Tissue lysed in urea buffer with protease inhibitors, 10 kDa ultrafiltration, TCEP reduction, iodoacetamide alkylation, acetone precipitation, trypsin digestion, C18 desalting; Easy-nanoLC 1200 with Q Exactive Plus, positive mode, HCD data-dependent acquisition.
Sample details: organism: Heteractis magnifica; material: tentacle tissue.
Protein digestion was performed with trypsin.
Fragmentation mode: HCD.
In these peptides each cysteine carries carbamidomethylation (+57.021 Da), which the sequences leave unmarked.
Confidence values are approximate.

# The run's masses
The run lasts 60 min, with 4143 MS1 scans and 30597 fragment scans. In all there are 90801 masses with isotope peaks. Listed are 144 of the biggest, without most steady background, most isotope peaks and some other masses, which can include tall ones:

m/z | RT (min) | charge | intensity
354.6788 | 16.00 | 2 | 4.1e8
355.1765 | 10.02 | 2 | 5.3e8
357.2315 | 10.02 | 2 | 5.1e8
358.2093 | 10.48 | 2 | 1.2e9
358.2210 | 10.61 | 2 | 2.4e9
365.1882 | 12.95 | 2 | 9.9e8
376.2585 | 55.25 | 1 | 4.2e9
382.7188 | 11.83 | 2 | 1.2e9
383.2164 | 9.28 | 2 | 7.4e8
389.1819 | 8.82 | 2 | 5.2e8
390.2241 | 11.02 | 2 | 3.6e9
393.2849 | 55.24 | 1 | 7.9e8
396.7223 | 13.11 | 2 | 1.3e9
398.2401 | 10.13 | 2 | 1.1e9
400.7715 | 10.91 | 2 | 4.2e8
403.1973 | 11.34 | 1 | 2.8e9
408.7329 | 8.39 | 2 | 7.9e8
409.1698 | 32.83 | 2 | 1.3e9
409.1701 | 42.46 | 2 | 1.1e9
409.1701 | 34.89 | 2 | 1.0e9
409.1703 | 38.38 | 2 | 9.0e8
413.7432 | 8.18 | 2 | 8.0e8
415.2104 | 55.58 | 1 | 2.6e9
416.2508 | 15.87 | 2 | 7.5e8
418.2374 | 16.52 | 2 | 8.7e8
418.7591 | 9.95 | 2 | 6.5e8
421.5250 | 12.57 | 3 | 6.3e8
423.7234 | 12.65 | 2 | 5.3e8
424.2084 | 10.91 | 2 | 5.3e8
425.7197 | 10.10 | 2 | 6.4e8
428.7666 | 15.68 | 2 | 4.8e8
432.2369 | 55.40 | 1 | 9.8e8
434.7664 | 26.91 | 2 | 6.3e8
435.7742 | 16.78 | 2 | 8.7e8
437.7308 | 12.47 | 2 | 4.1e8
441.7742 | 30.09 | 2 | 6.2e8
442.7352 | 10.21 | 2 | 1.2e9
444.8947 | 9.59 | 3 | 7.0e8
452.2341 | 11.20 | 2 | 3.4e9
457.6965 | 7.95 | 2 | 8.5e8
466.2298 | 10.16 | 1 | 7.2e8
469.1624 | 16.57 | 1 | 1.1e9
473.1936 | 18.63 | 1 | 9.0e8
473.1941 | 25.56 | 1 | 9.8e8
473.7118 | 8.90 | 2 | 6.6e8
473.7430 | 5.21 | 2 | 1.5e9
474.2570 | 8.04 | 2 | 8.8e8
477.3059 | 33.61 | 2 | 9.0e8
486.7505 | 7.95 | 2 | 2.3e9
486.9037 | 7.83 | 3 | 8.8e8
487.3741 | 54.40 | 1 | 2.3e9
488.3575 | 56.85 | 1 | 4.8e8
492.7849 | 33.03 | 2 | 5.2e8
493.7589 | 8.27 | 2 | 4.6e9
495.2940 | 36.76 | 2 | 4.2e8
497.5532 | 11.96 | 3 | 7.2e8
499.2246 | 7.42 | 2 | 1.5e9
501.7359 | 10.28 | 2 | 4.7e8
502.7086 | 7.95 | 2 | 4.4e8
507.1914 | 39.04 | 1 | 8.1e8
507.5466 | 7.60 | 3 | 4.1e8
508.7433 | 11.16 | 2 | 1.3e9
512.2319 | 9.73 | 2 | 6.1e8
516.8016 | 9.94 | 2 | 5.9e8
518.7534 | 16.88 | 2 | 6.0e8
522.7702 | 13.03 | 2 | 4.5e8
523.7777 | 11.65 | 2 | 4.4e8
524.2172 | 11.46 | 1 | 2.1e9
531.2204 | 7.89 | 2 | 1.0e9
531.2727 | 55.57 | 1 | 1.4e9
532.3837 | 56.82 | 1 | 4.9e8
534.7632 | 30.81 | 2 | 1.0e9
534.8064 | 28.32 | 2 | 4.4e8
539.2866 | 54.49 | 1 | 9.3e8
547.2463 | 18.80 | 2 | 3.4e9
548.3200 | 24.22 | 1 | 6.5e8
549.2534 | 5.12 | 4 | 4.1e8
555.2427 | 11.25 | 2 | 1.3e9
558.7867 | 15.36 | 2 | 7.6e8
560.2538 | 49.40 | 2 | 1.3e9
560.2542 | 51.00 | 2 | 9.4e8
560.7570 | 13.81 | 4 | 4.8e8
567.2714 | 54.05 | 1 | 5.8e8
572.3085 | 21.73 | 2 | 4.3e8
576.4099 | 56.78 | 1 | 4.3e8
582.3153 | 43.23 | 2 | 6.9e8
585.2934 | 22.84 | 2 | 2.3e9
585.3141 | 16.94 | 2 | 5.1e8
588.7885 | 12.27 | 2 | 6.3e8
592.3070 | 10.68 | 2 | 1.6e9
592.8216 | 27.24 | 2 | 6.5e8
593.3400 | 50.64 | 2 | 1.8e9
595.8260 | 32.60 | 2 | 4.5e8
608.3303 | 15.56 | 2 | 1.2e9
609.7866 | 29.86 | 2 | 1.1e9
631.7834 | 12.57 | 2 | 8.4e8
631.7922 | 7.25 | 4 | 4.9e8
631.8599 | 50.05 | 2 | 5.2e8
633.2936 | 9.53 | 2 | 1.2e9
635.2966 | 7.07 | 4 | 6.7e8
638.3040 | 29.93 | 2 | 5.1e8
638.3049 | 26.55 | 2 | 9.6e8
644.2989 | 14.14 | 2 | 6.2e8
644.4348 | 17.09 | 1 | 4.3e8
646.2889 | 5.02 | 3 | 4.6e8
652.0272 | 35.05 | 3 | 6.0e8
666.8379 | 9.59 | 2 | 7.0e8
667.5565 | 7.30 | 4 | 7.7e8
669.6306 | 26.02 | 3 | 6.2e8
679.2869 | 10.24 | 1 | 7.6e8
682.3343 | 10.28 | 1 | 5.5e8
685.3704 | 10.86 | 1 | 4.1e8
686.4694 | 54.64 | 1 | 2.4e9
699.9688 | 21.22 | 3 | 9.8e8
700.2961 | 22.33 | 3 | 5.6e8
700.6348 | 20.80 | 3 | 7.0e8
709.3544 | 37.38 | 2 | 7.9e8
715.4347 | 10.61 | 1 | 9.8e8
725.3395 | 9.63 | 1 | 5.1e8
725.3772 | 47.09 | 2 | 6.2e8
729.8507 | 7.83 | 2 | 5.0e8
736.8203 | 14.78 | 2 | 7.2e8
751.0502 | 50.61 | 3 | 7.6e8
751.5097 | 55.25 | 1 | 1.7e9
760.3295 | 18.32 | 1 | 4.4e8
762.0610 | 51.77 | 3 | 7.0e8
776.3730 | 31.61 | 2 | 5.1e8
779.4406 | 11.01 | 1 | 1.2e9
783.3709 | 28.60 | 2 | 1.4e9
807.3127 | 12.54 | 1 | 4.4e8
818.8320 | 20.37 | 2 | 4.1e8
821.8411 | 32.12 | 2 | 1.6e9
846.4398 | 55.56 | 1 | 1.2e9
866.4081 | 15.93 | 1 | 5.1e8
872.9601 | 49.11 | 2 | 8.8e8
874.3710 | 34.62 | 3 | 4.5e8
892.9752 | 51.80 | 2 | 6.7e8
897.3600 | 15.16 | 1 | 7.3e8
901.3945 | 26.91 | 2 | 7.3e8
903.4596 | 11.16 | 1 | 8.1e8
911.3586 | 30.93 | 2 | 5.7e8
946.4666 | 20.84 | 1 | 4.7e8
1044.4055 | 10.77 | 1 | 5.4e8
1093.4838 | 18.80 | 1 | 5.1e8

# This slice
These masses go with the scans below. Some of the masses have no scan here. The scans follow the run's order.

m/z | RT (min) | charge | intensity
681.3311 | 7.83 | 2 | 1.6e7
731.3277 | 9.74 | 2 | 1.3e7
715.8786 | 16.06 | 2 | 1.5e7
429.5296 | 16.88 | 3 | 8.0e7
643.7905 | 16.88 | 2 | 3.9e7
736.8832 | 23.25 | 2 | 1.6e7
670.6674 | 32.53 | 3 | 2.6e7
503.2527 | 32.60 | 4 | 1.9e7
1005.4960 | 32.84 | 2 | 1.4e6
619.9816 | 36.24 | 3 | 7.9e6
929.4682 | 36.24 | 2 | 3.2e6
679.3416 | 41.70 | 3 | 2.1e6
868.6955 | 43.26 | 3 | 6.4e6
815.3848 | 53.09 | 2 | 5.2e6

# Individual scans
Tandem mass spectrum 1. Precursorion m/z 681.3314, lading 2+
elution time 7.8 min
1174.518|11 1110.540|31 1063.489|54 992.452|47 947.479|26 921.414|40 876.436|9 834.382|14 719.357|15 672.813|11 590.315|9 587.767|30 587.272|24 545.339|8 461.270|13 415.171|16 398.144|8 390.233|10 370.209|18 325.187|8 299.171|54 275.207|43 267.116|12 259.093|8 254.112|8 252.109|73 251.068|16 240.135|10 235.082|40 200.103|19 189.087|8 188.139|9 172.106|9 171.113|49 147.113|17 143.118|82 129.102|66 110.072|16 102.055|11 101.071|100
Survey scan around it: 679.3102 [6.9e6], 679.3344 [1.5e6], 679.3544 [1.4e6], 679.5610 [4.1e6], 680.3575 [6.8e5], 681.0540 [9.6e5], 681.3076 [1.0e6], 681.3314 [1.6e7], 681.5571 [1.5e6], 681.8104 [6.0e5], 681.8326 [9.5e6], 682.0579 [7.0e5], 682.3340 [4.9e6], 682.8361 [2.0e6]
Best candidate: NHYASN[+0.9840]EIREK
Certainty: 0.80
Other possibilities: something unlisted (confidence 0.20)
Assignments:
1174.518|11[n/a] 1110.540|31[y9] 1063.489|54[n/a] 992.452|47[n/a] 947.479|26[y8] 921.414|40[n/a] 876.436|9[y7] 834.382|14[n/a] 719.357|15[n/a] 672.813|11[p-NH3^2+] 590.315|9[n/a] 587.767|30[n/a] 587.272|24[n/a] 545.339|8[y4] 461.270|13[n/a] 415.171|16[b3] 398.144|8[b3-NH3] 390.233|10[n/a] 370.209|18[n/a] 325.187|8[n/a] 299.171|54[n/a] 275.207|43[n/a] 267.116|12[n/a] 259.093|8[n/a] 254.112|8[n/a] 252.109|73[b2] 251.068|16[n/a] 240.135|10[n/a] 235.082|40[b2-NH3] 200.103|19[n/a] 189.087|8[n/a] 188.139|9[n/a] 172.106|9[n/a] 171.113|49[n/a] 147.113|17[y1] 143.118|82[n/a] 129.102|66[y1-H2O] 110.072|16[imm(H)] 102.055|11[imm(E)] 101.071|100[n/a]

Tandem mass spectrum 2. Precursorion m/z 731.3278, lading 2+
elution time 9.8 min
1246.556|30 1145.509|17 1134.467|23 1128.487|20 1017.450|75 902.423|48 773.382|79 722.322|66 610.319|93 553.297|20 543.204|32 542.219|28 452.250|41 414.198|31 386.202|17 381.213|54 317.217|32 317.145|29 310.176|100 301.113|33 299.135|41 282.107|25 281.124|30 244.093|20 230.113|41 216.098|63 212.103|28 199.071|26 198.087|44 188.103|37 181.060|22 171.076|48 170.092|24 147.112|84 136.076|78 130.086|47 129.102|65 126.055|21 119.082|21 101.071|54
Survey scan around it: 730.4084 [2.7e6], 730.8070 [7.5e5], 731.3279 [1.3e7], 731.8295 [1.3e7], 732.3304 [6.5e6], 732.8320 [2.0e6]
Best candidate: none found

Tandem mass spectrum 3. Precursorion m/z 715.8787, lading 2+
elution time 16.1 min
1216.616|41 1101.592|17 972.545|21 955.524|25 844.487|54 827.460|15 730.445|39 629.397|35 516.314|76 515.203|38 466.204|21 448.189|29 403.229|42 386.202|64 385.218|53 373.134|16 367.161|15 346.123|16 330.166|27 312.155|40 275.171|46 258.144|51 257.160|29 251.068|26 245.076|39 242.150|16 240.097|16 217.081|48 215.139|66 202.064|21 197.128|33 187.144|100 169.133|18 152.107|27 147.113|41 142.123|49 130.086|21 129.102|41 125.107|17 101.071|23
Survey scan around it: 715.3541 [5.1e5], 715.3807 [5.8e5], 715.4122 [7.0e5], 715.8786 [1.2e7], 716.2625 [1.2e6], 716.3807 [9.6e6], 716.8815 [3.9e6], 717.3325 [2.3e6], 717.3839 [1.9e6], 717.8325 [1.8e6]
Best candidate: LTDEQNTLLQQK
Certainty: 0.99
Assignments:
1216.616|41[y10] 1101.592|17[y9] 972.545|21[y8] 955.524|25[y8-NH3] 844.487|54[y7] 827.460|15[y7-NH3] 730.445|39[y6] 629.397|35[y5] 516.314|76[y4] 515.203|38[n/a] 466.204|21[n/a] 448.189|29[n/a] 403.229|42[y3] 386.202|64[y3-NH3] 385.218|53[y3-H2O] 373.134|16[int. DEQ] 367.161|15[n/a] 346.123|16[int. TDE] 330.166|27[b3] 312.155|40[b3-H2O] 275.171|46[y2] 258.144|51[y2-NH3] 257.160|29[y2-H2O] 251.068|26[n/a] 245.076|39[int. DE] 242.150|16[int. LQ] 240.097|16[n/a] 217.081|48[int. TD] 215.139|66[b2] 202.064|21[n/a] 197.128|33[b2-H2O] 187.144|100[a2] 169.133|18[n/a] 152.107|27[n/a] 147.113|41[y1] 142.123|49[n/a] 130.086|21[y1-NH3] 129.102|41[y1-H2O] 125.107|17[n/a] 101.071|23[imm(Q)]

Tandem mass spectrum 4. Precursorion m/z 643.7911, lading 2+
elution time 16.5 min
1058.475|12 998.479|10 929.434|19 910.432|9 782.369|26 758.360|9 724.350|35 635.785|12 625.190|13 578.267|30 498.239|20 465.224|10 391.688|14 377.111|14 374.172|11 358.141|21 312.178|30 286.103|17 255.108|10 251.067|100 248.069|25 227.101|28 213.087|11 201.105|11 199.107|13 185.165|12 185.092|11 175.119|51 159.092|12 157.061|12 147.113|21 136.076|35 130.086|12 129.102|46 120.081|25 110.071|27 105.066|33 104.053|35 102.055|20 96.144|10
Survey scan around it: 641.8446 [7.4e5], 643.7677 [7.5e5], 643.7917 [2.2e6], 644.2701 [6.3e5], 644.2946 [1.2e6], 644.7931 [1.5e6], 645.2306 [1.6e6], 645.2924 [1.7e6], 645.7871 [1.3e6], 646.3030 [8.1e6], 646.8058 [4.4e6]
Best candidate: unassigned

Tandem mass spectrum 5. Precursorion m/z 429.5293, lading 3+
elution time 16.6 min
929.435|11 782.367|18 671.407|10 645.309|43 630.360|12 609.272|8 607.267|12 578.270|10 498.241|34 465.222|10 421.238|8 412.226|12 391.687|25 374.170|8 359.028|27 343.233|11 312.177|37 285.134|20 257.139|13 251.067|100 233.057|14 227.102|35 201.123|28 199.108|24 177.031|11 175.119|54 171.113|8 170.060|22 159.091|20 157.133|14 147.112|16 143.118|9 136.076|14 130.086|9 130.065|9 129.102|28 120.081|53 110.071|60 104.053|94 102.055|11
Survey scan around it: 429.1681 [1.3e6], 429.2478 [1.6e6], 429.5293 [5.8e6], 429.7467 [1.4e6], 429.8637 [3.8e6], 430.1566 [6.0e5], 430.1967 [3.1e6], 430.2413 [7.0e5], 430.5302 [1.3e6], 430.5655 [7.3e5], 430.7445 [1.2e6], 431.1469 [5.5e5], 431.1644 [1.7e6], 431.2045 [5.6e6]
Best candidate: no peptide assigned

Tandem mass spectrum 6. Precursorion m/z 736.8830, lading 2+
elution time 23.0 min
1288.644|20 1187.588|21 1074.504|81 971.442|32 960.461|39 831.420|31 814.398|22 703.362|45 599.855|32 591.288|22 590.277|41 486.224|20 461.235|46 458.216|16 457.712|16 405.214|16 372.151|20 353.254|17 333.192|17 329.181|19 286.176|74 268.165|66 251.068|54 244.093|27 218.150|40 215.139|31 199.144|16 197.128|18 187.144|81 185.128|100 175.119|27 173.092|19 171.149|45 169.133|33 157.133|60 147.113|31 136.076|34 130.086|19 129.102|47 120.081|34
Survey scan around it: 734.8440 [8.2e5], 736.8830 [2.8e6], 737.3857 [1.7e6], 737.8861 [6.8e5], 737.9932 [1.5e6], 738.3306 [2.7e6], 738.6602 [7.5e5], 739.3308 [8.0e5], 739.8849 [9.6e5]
Best candidate: LATLNEQLENEAK
Certainty: 0.99
Assignments:
1288.644|20[y11] 1187.588|21[y10] 1074.504|81[y9] 971.442|32[n/a] 960.461|39[y8] 831.420|31[y7] 814.398|22[y7-NH3] 703.362|45[y6] 599.855|32[n/a] 591.288|22[n/a] 590.277|41[y5] 486.224|20[n/a] 461.235|46[y4] 458.216|16[n/a] 457.712|16[n/a] 405.214|16[n/a] 372.151|20[int. NEQ] 353.254|17[n/a] 333.192|17[n/a] 329.181|19[y3-H2O] 286.176|74[b3] 268.165|66[b3-H2O] 251.068|54[n/a] 244.093|27[int. NE] 218.150|40[y2] 215.139|31[int. TL] 199.144|16[n/a] 197.128|18[int. TL-H2O] 187.144|81[int. TL-CO] 185.128|100[b2] 175.119|27[n/a] 173.092|19[int. AT] 171.149|45[n/a] 169.133|33[n/a] 157.133|60[a2] 147.113|31[y1] 136.076|34[n/a] 130.086|19[y1-NH3] 129.102|47[y1-H2O] 120.081|34[n/a]

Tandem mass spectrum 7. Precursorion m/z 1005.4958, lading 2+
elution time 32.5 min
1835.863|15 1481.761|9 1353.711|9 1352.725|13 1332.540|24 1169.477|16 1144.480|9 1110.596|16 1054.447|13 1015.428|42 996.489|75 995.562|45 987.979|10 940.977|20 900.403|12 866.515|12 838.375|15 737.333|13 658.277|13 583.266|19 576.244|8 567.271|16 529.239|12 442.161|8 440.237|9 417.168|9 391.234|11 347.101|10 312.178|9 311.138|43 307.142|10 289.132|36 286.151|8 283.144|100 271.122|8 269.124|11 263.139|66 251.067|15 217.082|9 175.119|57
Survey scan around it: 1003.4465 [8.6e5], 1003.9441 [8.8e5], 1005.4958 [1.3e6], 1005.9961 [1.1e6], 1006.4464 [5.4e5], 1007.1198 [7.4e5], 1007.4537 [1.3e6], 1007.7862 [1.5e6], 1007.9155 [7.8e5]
Best candidate: ERNEELEDELTVLQHR
Certainty: 0.99
Assignments:
1835.863|15[b15] 1481.761|9[y12] 1353.711|9[n/a] 1352.725|13[y11] 1332.540|24[n/a] 1169.477|16[n/a] 1144.480|9[b9] 1110.596|16[y9] 1054.447|13[n/a] 1015.428|42[b8] 996.489|75[p-H2O^2+] 995.562|45[y8] 987.979|10[n/a] 940.977|20[y15^2+] 900.403|12[b7] 866.515|12[y7] 838.375|15[n/a] 737.333|13[n/a] 658.277|13[b5] 583.266|19[n/a] 576.244|8[n/a] 567.271|16[n/a] 529.239|12[b4] 442.161|8[n/a] 440.237|9[y3] 417.168|9[n/a] 391.234|11[n/a] 347.101|10[n/a] 312.178|9[y2] 311.138|43[n/a] 307.142|10[n/a] 289.132|36[n/a] 286.151|8[b2] 283.144|100[n/a] 271.122|8[n/a] 269.124|11[b2-NH3] 263.139|66[n/a] 251.067|15[n/a] 217.082|9[n/a] 175.119|57[y1]

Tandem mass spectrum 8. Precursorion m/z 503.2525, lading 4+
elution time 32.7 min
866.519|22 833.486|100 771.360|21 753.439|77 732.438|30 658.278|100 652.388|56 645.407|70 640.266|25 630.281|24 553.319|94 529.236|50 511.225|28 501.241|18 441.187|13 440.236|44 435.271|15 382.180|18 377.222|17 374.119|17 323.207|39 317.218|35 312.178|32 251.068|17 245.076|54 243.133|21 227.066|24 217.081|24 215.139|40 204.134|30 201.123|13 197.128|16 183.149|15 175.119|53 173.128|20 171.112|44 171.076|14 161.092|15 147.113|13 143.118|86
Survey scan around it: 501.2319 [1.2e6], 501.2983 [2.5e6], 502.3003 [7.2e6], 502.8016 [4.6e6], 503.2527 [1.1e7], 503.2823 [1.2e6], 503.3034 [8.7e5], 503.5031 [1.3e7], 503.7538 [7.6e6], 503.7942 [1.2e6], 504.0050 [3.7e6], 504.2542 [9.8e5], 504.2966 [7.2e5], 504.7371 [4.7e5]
The same neutral mass as scan 7, in a different charge state and at about the same time. The peaks in common include scan 7's b4, b5, y1, y2, y3 and y7.
Best candidate: ERNEELEDELTVLQHR
Certainty: 0.99
Assignments:
866.519|22[y7] 833.486|100[n/a] 771.360|21[b6] 753.439|77[y6] 732.438|30[n/a] 658.278|100[b5] 652.388|56[y5] 645.407|70[n/a] 640.266|25[b5-H2O] 630.281|24[a5] 553.319|94[y4] 529.236|50[b4] 511.225|28[b4-H2O] 501.241|18[a4] 441.187|13[n/a] 440.236|44[y3] 435.271|15[n/a] 382.180|18[b3-H2O] 377.222|17[y6^2+] 374.119|17[int. EDE] 323.207|39[n/a] 317.218|35[n/a] 312.178|32[y2] 251.068|17[n/a] 245.076|54[int. ED] 243.133|21[int. EL] 227.066|24[int. ED-H2O] 217.081|24[int. ED-CO] 215.139|40[int. LT] 204.134|30[n/a] 201.123|13[int. TV] 197.128|16[int. LT-H2O] 183.149|15[n/a] 175.119|53[y1] 173.128|20[int. TV-CO] 171.112|44[n/a] 171.076|14[n/a] 161.092|15[n/a] 147.113|13[n/a] 143.118|86[n/a]

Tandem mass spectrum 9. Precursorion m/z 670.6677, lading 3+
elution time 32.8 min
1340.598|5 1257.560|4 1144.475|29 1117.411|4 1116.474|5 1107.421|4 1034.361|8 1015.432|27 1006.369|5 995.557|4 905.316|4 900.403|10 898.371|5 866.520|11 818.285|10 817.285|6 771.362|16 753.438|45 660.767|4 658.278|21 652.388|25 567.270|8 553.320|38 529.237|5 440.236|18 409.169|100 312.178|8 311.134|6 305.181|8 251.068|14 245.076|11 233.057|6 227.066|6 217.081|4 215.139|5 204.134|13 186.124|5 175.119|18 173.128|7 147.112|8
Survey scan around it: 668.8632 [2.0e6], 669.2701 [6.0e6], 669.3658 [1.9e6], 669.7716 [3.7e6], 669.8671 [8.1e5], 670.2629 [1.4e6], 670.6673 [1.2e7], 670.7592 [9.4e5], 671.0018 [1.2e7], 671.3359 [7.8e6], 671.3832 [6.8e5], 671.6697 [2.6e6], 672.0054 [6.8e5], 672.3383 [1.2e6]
The same neutral mass as scan 8, at another charge and at about the same time. Shared peaks include scan 8's b6, y1, y2, y3, y4, y5, y6 and y7.
Best candidate: ERNEELEDELTVLQHR
Certainty: 0.99
Assignments:
1340.598|5[b11-H2O] 1257.560|4[b10] 1144.475|29[b9] 1117.411|4[n/a] 1116.474|5[a9] 1107.421|4[n/a] 1034.361|8[n/a] 1015.432|27[b8] 1006.369|5[n/a] 995.557|4[y8] 905.316|4[n/a] 900.403|10[b7] 898.371|5[n/a] 866.520|11[y7] 818.285|10[n/a] 817.285|6[n/a] 771.362|16[b6] 753.438|45[y6] 660.767|4[n/a] 658.278|21[b5] 652.388|25[y5] 567.270|8[n/a] 553.320|38[y4] 529.237|5[b4] 440.236|18[y3] 409.169|100[n/a] 312.178|8[y2] 311.134|6[n/a] 305.181|8[n/a] 251.068|14[n/a] 245.076|11[int. ED] 233.057|6[n/a] 227.066|6[int. ED-H2O] 217.081|4[int. ED-CO] 215.139|5[int. LT] 204.134|13[n/a] 186.124|5[n/a] 175.119|18[y1] 173.128|7[n/a] 147.112|8[n/a]

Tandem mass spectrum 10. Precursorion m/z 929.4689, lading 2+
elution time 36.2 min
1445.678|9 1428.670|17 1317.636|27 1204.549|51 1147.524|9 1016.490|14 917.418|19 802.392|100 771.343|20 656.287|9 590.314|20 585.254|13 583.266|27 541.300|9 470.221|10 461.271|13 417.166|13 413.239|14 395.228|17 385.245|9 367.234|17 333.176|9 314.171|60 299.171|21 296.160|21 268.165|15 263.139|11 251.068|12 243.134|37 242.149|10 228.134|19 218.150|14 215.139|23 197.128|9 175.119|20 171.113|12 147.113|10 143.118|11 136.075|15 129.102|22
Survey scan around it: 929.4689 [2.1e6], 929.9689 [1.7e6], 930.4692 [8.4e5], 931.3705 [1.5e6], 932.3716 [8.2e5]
Best candidate: ELAVQLGMVDPDEKDAK
Certainty: 0.99
Assignments:
1445.678|9[n/a] 1428.670|17[y13-NH3] 1317.636|27[y12] 1204.549|51[y11] 1147.524|9[y10] 1016.490|14[y9] 917.418|19[y8] 802.392|100[y7] 771.343|20[n/a] 656.287|9[int. PDEKDA] 590.314|20[y5] 585.254|13[int. PDEKD] 583.266|27[n/a] 541.300|9[b5] 470.221|10[int. PDEK] 461.271|13[y4] 417.166|13[n/a] 413.239|14[b4] 395.228|17[b4-H2O] 385.245|9[a4] 367.234|17[n/a] 333.176|9[y3] 314.171|60[b3] 299.171|21[int. AVQ] 296.160|21[b3-H2O] 268.165|15[n/a] 263.139|11[n/a] 251.068|12[n/a] 243.134|37[b2] 242.149|10[int. QL] 228.134|19[int. VQ] 218.150|14[y2] 215.139|23[a2] 197.128|9[n/a] 175.119|20[n/a] 171.113|12[int. AV] 147.113|10[y1] 143.118|11[int. AV-CO] 136.075|15[n/a] 129.102|22[y1-H2O]

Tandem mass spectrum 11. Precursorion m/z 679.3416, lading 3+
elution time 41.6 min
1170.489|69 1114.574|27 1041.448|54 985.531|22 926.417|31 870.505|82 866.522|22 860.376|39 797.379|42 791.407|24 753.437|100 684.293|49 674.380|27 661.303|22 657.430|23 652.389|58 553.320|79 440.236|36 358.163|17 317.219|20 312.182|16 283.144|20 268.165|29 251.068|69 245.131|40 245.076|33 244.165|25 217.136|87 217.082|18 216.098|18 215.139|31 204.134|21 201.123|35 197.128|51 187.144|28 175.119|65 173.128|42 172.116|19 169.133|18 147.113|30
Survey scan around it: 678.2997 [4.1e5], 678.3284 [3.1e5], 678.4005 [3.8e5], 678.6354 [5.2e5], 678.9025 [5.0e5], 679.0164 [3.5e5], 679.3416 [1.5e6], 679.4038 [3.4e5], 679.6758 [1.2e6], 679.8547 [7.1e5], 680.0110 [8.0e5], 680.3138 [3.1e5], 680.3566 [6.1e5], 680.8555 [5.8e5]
Best candidate: [+26.0157]-ERNEELEDELTVLQHR
Certainty: 0.30
Other possibilities: something unlisted (confidence 0.70)
Assignments:
1170.489|69[b9] 1114.574|27[n/a] 1041.448|54[b8] 985.531|22[n/a] 926.417|31[b7] 870.505|82[n/a] 866.522|22[y7] 860.376|39[n/a] 797.379|42[b6] 791.407|24[n/a] 753.437|100[y6] 684.293|49[b5] 674.380|27[n/a] 661.303|22[n/a] 657.430|23[n/a] 652.389|58[y5] 553.320|79[y4] 440.236|36[y3] 358.163|17[int. LED] 317.219|20[n/a] 312.182|16[y2] 283.144|20[n/a] 268.165|29[n/a] 251.068|69[n/a] 245.131|40[n/a] 245.076|33[int. ED] 244.165|25[n/a] 217.136|87[n/a] 217.082|18[int. ED-CO] 216.098|18[n/a] 215.139|31[int. LT] 204.134|21[n/a] 201.123|35[int. TV] 197.128|51[int. LT-H2O] 187.144|28[int. LT-CO] 175.119|65[y1] 173.128|42[int. TV-CO] 172.116|19[n/a] 169.133|18[n/a] 147.113|30[n/a]

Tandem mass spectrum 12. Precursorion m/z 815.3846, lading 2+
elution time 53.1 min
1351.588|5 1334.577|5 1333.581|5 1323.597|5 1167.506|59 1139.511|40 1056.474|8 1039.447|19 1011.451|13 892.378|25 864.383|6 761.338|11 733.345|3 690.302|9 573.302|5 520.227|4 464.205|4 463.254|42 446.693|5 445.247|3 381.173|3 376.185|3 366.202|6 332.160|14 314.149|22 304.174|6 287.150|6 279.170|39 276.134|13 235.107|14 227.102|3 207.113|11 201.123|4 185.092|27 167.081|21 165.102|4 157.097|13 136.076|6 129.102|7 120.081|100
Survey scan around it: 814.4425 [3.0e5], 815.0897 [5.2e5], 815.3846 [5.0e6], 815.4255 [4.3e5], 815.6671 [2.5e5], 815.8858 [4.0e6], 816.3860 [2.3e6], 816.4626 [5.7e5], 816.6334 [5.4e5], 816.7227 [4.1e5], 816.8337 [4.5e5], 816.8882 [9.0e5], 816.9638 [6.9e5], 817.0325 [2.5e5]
Best candidate: FRCPEAMFQPSFL
Certainty: 0.99
Assignments:
1351.588|5[b11] 1334.577|5[b11-H2O isotope] 1333.581|5[b11-H2O] 1323.597|5[a11] 1167.506|59[b9] 1139.511|40[a9] 1056.474|8[n/a] 1039.447|19[b8] 1011.451|13[a8] 892.378|25[b7] 864.383|6[a7] 761.338|11[b6] 733.345|3[a6] 690.302|9[b5] 573.302|5[y5-H2O] 520.227|4[b8^2+] 464.205|4[b3] 463.254|42[y4] 446.693|5[b7^2+] 445.247|3[y4-H2O] 381.173|3[b6^2+] 376.185|3[n/a] 366.202|6[y3] 332.160|14[int. PSF] 314.149|22[int. PSF-H2O] 304.174|6[b2] 287.150|6[b2-NH3] 279.170|39[y2] 276.134|13[int. FQ] 235.107|14[int. SF] 227.102|3[int. PE] 207.113|11[int. SF-CO] 201.123|4[n/a] 185.092|27[int. PS] 167.081|21[int. PS-H2O] 165.102|4[n/a] 157.097|13[int. PS-CO] 136.076|6[n/a] 129.102|7[n/a] 120.081|100[imm(F)]

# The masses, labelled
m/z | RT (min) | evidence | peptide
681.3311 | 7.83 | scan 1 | NHYASN[+0.9840]EIREK (uncertain)
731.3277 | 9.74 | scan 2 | not assigned
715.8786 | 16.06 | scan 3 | LTDEQNTLLQQK
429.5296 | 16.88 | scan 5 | not assigned
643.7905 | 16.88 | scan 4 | not assigned
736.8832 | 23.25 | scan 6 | LATLNEQLENEAK
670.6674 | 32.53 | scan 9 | ERNEELEDELTVLQHR
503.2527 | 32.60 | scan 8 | ERNEELEDELTVLQHR
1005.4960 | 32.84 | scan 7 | ERNEELEDELTVLQHR
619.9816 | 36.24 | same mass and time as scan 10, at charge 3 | ELAVQLGMVDPDEKDAK
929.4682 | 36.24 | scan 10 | ELAVQLGMVDPDEKDAK
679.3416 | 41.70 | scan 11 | [+26.0157]-ERNEELEDELTVLQHR (only a guess)
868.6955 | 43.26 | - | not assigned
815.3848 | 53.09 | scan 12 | FRCPEAMFQPSFL